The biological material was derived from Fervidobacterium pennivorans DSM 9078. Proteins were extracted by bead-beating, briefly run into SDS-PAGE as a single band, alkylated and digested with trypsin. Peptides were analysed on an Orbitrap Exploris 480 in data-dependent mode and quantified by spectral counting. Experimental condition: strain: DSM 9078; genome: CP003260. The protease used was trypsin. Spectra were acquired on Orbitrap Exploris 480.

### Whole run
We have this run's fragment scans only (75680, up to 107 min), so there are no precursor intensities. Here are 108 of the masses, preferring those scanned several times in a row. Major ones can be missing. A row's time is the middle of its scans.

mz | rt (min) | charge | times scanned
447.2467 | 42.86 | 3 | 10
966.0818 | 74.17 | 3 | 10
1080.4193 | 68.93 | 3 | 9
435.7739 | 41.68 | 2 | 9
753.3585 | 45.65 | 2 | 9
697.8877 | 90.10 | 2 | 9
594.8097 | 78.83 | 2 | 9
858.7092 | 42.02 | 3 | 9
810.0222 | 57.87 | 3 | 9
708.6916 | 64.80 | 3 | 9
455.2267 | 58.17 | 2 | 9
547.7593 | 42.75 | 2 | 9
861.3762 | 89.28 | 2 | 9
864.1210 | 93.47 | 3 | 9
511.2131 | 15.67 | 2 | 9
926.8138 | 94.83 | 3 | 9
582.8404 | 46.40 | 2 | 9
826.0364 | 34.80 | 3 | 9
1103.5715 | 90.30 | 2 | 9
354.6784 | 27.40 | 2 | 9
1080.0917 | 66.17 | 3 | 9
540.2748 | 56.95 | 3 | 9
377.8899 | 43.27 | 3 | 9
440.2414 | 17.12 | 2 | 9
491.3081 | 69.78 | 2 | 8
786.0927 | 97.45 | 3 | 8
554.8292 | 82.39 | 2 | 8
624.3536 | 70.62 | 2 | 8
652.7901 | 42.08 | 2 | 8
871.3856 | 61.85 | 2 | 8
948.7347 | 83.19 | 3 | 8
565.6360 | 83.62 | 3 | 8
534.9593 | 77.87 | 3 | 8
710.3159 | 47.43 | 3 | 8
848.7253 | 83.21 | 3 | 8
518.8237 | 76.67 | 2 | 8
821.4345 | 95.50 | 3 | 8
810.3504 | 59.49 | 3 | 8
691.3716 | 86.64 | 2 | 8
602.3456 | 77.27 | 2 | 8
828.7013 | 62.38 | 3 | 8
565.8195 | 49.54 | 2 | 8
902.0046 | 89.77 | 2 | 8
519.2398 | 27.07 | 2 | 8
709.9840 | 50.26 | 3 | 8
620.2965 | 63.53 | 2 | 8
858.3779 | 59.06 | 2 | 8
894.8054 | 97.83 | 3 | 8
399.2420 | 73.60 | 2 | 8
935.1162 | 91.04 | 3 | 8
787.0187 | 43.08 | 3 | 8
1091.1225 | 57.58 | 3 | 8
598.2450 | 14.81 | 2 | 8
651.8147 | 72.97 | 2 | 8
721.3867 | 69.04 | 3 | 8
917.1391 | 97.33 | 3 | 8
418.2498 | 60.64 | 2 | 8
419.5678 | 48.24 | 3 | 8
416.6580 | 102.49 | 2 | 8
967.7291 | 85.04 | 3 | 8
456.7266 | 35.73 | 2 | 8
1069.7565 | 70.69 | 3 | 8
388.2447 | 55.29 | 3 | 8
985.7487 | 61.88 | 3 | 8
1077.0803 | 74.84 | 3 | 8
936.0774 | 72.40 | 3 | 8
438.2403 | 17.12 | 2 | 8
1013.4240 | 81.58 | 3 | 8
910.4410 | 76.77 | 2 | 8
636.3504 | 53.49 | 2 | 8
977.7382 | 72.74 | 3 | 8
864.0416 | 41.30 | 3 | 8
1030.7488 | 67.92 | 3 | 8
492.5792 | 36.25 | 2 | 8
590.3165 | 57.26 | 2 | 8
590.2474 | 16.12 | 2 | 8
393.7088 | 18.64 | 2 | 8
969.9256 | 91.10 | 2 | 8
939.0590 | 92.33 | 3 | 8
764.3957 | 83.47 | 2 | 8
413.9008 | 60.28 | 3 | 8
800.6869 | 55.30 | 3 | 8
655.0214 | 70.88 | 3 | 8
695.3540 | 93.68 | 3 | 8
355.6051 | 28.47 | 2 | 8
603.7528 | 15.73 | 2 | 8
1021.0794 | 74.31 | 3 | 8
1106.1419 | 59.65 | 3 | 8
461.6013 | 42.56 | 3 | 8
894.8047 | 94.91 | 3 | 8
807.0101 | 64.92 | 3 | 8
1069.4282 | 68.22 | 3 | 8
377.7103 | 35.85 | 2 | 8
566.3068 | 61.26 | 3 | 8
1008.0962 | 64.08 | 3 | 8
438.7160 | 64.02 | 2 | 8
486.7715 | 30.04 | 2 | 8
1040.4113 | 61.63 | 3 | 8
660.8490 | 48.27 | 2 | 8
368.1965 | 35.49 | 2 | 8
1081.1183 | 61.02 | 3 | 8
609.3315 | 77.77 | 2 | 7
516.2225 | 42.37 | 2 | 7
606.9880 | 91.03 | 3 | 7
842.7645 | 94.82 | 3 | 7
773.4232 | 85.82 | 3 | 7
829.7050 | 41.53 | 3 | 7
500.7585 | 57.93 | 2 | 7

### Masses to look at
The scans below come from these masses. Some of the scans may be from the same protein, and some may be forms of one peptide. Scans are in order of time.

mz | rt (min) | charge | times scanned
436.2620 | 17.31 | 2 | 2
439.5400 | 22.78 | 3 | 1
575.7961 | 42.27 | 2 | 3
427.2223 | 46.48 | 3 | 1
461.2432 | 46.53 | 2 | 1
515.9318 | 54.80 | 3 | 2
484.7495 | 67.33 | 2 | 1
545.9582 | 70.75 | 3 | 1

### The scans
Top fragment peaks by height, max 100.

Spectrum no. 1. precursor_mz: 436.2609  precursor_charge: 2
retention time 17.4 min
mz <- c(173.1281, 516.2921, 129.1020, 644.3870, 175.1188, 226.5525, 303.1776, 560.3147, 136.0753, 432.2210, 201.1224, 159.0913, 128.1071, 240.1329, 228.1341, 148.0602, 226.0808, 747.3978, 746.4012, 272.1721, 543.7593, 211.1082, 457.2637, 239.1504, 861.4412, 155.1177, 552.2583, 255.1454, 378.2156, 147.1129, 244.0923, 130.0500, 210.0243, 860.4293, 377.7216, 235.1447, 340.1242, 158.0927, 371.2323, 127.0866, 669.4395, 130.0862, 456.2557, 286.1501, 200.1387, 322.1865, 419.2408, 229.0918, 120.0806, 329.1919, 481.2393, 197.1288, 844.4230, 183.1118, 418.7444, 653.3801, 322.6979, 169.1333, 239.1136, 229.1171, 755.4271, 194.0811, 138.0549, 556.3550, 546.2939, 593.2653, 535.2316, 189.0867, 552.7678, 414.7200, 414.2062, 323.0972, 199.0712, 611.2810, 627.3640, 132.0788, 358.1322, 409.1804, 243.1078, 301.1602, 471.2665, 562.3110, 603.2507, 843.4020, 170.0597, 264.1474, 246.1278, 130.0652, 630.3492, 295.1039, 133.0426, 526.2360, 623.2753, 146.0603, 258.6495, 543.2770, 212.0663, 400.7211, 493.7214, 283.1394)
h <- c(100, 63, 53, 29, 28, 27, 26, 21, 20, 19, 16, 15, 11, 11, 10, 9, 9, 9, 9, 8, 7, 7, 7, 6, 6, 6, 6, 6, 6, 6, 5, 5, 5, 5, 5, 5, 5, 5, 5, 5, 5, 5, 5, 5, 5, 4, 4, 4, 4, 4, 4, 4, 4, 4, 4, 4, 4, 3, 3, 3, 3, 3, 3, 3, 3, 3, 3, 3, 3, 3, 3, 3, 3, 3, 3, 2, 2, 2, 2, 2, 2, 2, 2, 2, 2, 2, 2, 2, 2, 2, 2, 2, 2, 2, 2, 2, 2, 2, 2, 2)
What it could be:
1. VQKPFPR (0.70)
From: Asparagine--tRNA ligase (asnS, H9UDQ9), if the peptide is right
Peaks accounted for: 175.1188 [y1], 272.1721 [y2], 419.2408 [y3], 516.2921 [y4], 258.6495 [y4++], 644.3870 [y5], 322.6979 [y5++], 228.1341 [b2], 158.0927 [y1-NH3], 255.1454 [y2-NH3], 627.3640 [y5-NH3], 378.2156 [y6-NH3++], 211.1082 [b2-NH3], 200.1387 [a2], 120.0806 [F immonium]

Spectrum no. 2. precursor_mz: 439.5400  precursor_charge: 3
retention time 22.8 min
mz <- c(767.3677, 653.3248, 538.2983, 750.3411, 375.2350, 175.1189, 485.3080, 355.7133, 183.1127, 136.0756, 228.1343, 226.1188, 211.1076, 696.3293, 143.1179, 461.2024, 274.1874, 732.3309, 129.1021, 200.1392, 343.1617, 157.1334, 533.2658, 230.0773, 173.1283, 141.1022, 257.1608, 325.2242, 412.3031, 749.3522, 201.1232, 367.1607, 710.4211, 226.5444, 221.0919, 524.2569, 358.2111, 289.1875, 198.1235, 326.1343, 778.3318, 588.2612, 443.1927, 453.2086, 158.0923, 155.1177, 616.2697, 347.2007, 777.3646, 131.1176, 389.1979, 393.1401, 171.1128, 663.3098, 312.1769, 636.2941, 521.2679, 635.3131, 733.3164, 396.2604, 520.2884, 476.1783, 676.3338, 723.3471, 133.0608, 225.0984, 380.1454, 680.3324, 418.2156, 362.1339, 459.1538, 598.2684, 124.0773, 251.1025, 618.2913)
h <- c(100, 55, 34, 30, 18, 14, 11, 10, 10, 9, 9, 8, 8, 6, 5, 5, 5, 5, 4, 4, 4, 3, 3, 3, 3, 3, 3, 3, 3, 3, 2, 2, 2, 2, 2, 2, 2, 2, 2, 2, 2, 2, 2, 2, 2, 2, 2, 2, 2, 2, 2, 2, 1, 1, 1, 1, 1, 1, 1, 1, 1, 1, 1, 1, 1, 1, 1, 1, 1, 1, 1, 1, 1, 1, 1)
What it could be:
1. HSIDYLM[Oxidation]EHR (0.65)
From: Asparagine--tRNA ligase (asnS, H9UDQ9), if the peptide is right
Peaks accounted for: 175.1189 [y1], 312.1769 [y2], 588.2612 [y4], 225.0984 [b2], 453.2086 [b4], 616.2697 [b5], 158.0923 [y1-NH3], 524.2569 [y4-CH4SO], 598.2684 [b5-H2O], 136.0756 [Y immonium]

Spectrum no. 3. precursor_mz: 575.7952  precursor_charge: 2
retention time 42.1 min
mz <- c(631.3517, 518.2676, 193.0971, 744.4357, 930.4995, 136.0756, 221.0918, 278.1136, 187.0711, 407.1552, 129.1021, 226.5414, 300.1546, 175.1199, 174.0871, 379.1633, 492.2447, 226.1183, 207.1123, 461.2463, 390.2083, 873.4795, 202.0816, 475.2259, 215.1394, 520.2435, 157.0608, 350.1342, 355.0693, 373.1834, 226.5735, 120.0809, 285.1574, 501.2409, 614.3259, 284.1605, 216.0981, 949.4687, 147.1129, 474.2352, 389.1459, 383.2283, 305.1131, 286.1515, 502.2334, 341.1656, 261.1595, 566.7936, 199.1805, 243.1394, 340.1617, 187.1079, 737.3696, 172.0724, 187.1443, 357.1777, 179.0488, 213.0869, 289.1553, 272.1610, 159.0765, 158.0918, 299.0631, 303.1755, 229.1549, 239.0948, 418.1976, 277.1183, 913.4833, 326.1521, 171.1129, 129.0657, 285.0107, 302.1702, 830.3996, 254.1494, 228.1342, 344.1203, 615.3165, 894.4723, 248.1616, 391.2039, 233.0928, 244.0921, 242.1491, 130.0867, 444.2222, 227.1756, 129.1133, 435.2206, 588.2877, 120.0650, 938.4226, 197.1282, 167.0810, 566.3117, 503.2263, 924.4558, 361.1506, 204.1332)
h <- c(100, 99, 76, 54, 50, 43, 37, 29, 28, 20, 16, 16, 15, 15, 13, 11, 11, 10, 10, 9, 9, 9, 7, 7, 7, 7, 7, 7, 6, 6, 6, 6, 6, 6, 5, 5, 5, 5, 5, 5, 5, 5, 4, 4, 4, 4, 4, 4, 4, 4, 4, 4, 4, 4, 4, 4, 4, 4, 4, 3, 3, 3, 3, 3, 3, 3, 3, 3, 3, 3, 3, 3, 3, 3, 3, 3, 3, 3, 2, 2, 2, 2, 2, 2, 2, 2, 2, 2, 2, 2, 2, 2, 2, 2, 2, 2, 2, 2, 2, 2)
What it could be:
1. GYGEIIGASQR (0.99)
From: Asparagine--tRNA ligase (asnS, H9UDQ9)
Peaks accounted for: 175.1199 [y1], 303.1755 [y2], 390.2083 [y3], 461.2463 [y4], 518.2676 [y5], 631.3517 [y6], 744.4357 [y7], 873.4795 [y8], 930.4995 [y9], 221.0918 [b2], 278.1136 [b3], 407.1552 [b4], 520.2435 [b5], 158.0918 [y1-NH3], 286.1515 [y2-NH3], 373.1834 [y3-NH3], 444.2222 [y4-NH3], 501.2409 [y5-NH3], 614.3259 [y6-NH3], 389.1459 [b4-H2O], 502.2334 [b5-H2O], 615.3165 [b6-H2O], 830.3996 [b9-H2O], 193.0971 [a2], 379.1633 [a4], 492.2447 [a5], 566.7936 [parent-H2O++], 129.0657 [internal-GA], 159.0765 [internal-AS], 171.1129 [internal-IG], 187.0711 [internal-GE], 199.1805 [internal-II-CO], 216.0981 [internal-SQ], 227.1756 [internal-II], 242.1491 [internal-IGA], 300.1546 [internal-GEI], 350.1342 [internal-YGE], 129.1133 [R immonium], 136.0756 [Y immonium]

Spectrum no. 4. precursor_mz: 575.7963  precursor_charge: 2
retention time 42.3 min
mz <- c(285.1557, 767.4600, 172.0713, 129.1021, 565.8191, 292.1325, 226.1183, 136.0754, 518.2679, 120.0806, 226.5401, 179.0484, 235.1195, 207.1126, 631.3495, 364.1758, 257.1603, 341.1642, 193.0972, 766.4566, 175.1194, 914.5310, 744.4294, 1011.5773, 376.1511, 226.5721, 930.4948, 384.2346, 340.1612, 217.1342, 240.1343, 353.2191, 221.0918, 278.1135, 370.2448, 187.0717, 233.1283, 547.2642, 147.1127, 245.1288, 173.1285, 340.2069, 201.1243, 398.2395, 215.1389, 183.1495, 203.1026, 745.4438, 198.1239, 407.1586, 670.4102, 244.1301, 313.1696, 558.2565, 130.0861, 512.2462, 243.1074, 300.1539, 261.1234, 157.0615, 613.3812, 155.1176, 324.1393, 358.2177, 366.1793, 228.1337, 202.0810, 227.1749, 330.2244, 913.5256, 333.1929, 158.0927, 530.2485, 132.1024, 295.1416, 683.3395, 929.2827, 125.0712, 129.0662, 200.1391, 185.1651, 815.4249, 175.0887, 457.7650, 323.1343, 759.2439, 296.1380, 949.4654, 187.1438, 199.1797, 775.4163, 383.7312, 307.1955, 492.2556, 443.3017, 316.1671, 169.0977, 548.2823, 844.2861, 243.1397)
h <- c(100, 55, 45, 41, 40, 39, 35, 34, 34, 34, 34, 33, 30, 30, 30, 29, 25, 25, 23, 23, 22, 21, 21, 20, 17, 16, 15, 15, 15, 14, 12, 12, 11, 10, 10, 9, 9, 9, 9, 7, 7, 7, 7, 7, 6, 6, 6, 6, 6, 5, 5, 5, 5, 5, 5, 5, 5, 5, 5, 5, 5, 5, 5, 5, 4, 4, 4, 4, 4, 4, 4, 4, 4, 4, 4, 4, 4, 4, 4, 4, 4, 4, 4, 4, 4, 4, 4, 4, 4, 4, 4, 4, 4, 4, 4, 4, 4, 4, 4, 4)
The same precursor as scan 3 and at about the same time. Recurring here: scan 3's b2, b3, b4, y1, y5, y6, y7 and y9.
What it could be:
1. GYGEIIGASQR (0.75)
From: Asparagine--tRNA ligase (asnS, H9UDQ9), if the peptide is right
Peaks accounted for: 175.1194 [y1], 518.2679 [y5], 631.3495 [y6], 744.4294 [y7], 930.4948 [y9], 221.0918 [b2], 278.1135 [b3], 407.1586 [b4], 158.0927 [y1-NH3], 193.0972 [a2], 136.0754 [Y immonium]

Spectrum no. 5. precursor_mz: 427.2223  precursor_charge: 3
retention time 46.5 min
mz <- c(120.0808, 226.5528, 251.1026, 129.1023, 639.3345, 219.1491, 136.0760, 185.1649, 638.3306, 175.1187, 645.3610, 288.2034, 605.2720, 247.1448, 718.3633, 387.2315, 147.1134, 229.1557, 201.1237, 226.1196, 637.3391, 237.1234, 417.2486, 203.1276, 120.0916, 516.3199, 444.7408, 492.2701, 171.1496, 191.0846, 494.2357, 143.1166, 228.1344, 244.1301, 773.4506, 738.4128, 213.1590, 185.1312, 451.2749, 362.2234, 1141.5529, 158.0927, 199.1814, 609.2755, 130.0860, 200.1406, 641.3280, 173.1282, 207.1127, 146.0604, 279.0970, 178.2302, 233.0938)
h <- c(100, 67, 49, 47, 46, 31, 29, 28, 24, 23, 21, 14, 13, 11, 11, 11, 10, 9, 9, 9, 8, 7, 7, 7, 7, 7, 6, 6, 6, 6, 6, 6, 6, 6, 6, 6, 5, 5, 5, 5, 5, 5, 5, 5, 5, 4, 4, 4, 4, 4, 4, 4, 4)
What it could be:
1. DYIDKEVELR (0.99)
From: Asparagine--tRNA ligase (asnS, H9UDQ9)
Peaks accounted for: 175.1187 [y1], 288.2034 [y2], 417.2486 [y3], 516.3199 [y4], 645.3610 [y5], 773.4506 [y6], 387.2315 [y6++], 444.7408 [y7++], 279.0970 [b2], 158.0927 [y1-NH3], 492.2701 [y8-H2O++], 251.1026 [a2], 136.0760 [Y immonium]

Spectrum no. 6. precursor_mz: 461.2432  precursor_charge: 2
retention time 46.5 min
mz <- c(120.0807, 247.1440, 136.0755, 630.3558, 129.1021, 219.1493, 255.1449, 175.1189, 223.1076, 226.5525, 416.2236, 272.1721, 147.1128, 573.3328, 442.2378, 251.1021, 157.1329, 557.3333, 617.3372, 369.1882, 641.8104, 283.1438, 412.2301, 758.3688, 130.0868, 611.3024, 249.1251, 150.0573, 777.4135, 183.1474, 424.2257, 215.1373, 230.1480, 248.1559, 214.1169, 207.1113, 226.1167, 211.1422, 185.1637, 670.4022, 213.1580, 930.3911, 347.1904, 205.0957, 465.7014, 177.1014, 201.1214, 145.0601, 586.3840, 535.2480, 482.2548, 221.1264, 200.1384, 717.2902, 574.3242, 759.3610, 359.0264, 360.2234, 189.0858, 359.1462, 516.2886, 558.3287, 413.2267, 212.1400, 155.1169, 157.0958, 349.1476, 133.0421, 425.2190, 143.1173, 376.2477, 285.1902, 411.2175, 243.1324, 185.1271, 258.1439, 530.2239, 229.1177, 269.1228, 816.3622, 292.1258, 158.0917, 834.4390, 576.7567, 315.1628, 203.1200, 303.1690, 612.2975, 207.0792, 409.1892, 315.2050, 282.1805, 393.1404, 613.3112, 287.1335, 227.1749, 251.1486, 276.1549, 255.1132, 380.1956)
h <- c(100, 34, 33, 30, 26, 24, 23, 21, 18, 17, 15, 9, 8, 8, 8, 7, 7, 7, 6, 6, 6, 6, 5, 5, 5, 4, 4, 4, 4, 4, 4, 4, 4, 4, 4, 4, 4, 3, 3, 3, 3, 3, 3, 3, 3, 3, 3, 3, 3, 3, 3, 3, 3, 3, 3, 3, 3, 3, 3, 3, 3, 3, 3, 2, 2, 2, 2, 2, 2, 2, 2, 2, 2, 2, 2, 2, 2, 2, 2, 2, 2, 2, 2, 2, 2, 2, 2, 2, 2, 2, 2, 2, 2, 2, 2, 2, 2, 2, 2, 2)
What it could be:
1. SGFGLGVER (0.98)
From: Asparagine--tRNA ligase (asnS, H9UDQ9)
Peaks accounted for: 175.1189 [y1], 573.3328 [y5], 630.3558 [y6], 777.4135 [y7], 834.4390 [y8], 145.0601 [b2], 292.1258 [b3], 349.1476 [b4], 158.0917 [y1-NH3], 287.1335 [y2-NH3], 442.2378 [y4-H2O], 120.0807 [F immonium]

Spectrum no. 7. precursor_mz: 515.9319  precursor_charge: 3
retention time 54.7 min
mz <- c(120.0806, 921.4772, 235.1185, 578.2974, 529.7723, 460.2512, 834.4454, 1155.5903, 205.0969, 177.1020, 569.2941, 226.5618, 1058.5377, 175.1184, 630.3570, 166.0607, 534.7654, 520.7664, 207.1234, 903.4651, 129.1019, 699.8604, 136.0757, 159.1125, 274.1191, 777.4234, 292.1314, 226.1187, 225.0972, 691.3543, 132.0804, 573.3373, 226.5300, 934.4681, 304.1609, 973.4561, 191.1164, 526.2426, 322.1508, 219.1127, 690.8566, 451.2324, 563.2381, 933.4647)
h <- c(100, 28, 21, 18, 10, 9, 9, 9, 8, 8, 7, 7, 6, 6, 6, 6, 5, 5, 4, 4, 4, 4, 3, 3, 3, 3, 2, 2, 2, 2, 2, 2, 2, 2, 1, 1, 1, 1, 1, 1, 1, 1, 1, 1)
Against scan 6, the neutral mass is about 624.30 Da heavier. Recurring here: that scan's y1, y5, y6, y7 and y8. Moved by the same mass: scan 6's b4 to 973.4561 (b10 here).
What it could be:
1. FGSVPHSGFGLGVER (0.99)
From: Asparagine--tRNA ligase (asnS, H9UDQ9)
Peaks accounted for: 175.1184 [y1], 304.1609 [y2], 460.2512 [y4], 573.3373 [y5], 630.3570 [y6], 777.4234 [y7], 834.4454 [y8], 921.4772 [y9], 1058.5377 [y10], 529.7723 [y10++], 1155.5903 [y11], 578.2974 [y11++], 699.8604 [y14++], 205.0969 [b2], 292.1314 [b3], 973.4561 [b10], 903.4651 [y9-H2O], 520.7664 [y10-H2O++], 569.2941 [y11-H2O++], 690.8566 [y14-H2O++], 274.1191 [b3-H2O], 534.7654 [b11-H2O++], 177.1020 [a2], 207.1234 [internal-PH-CO], 225.0972 [internal-HS], 235.1185 [internal-PH], 322.1508 [internal-PHS], 526.2426 [internal-PHSGF], 120.0806 [F immonium], 691.3543 [y14-H2O++ isotope]

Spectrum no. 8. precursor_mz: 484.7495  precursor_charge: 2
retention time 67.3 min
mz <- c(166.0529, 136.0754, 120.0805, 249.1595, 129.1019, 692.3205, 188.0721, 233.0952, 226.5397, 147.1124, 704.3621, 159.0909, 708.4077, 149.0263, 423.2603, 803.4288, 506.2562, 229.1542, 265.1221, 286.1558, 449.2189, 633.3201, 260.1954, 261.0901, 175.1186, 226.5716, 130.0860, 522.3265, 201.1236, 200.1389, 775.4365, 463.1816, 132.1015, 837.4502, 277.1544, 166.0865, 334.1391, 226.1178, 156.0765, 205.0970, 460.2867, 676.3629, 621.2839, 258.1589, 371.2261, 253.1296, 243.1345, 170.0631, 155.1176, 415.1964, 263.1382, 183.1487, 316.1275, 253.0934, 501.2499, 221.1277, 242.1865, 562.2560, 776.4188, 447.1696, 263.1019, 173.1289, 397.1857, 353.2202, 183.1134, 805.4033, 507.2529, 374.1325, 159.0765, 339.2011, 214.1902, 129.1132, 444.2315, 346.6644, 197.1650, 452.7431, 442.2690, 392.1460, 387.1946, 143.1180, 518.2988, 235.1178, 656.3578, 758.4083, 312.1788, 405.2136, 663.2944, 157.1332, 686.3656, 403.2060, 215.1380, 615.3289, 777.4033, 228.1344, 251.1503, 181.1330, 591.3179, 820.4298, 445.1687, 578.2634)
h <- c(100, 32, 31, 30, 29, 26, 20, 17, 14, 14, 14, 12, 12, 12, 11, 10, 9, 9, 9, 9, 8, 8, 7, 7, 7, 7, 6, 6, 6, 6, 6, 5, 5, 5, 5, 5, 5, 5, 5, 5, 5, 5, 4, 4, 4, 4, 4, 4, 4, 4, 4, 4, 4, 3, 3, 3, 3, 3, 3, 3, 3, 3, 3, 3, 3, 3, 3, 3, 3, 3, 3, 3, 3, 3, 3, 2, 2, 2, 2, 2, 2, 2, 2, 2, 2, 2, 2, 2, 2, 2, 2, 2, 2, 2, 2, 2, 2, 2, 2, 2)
What it could be:
1. MEWVYIK (0.99)
From: Asparagine--tRNA ligase (asnS, H9UDQ9)
Peaks accounted for: 147.1124 [y1], 260.1954 [y2], 423.2603 [y3], 522.3265 [y4], 708.4077 [y5], 837.4502 [y6], 261.0901 [b2], 447.1696 [b3], 129.1019 [y1-H2O], 130.0860 [y1-NH3], 242.1865 [y2-H2O], 820.4298 [y6-NH3], 233.0952 [a2], 136.0754 [Y immonium], 159.0909 [W immonium]

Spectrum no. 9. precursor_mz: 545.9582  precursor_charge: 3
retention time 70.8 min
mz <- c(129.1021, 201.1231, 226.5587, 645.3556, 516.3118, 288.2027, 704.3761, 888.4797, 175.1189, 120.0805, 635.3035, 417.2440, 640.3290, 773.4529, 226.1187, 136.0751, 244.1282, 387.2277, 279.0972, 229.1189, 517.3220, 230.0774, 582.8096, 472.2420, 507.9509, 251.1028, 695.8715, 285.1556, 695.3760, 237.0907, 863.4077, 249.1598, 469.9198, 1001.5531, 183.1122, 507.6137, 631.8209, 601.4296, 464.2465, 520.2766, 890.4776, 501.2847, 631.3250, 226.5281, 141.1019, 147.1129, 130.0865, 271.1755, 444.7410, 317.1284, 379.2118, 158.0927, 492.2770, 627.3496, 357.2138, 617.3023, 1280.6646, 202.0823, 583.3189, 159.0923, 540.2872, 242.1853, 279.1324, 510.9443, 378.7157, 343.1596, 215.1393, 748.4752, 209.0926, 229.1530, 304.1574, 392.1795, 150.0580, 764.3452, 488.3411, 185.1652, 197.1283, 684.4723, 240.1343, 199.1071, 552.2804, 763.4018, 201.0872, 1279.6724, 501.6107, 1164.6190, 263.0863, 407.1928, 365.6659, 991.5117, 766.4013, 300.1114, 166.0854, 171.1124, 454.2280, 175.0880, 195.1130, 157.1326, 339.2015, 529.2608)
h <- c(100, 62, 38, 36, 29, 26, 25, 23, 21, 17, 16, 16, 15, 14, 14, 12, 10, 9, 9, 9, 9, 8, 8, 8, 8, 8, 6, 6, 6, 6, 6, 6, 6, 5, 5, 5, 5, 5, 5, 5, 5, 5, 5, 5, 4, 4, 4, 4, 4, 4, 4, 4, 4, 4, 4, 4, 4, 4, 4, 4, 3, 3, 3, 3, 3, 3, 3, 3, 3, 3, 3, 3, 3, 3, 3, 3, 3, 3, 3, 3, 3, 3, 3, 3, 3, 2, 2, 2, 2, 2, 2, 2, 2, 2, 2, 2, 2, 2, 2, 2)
Relative to scan 5, this peptide measures about 356.21 Da heavier. Shared peaks include that scan's y1, y2, y3, y4, y5, y6, y6++ and y7++. Shifted by that mass: that scan's b2 to 635.3035 (b5 here).
What it could be:
1. DLKDYIDKEVELR (0.99)
From: Asparagine--tRNA ligase (asnS, H9UDQ9)
Peaks accounted for: 175.1189 [y1], 288.2027 [y2], 417.2440 [y3], 516.3118 [y4], 645.3556 [y5], 773.4529 [y6], 387.2277 [y6++], 888.4797 [y7], 444.7410 [y7++], 1001.5531 [y8], 501.2847 [y8++], 1164.6190 [y9], 582.8096 [y9++], 1279.6724 [y10], 640.3290 [y10++], 704.3761 [y11++], 469.9198 [y11+++], 507.6137 [y12+++], 229.1189 [b2], 357.2138 [b3], 472.2420 [b4], 635.3035 [b5], 863.4077 [b7], 991.5117 [b8], 158.0927 [y1-NH3], 271.1755 [y2-NH3], 627.3496 [y5-H2O], 378.7157 [y6-NH3++], 492.2770 [y8-H2O++], 631.3250 [y10-H2O++], 631.8209 [y10-NH3++], 695.3760 [y11-H2O++], 695.8715 [y11-NH3++], 339.2015 [b3-H2O], 454.2280 [b4-H2O], 617.3023 [b5-H2O], 201.1231 [a2], 540.2872 [parent-NH3+++], 242.1853 [internal-LK], 244.1282 [internal-KD], 251.1028 [internal-DY-CO], 279.0972 [internal-DY], 392.1795 [internal-DYI], 407.1928 [internal-KDY], 520.2766 [internal-LKDY], 136.0751 [Y immonium], 507.9509 [y12+++ isotope], 1280.6646 [y10 isotope]

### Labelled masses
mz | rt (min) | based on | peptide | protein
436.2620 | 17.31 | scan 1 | VQKPFPR (uncertain) | asnS, if the peptide is right
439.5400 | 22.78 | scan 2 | HSIDYLM[Oxidation]EHR (uncertain) | asnS, if the peptide is right
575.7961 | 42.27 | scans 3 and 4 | GYGEIIGASQR | asnS
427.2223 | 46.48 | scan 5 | DYIDKEVELR | asnS
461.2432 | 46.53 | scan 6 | SGFGLGVER | asnS
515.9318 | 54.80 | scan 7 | FGSVPHSGFGLGVER | asnS
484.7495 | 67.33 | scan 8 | MEWVYIK | asnS
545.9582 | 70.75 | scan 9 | DLKDYIDKEVELR | asnS

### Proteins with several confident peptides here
- Scans 3, 5, 6, 7, 8 and 9: 6 peptides of Asparagine--tRNA ligase (asnS, H9UDQ9). These scans cover residues 2-21, 353-363 and 393-407 of its 433 residues. Scans 1, 2 and 4 may belong here too.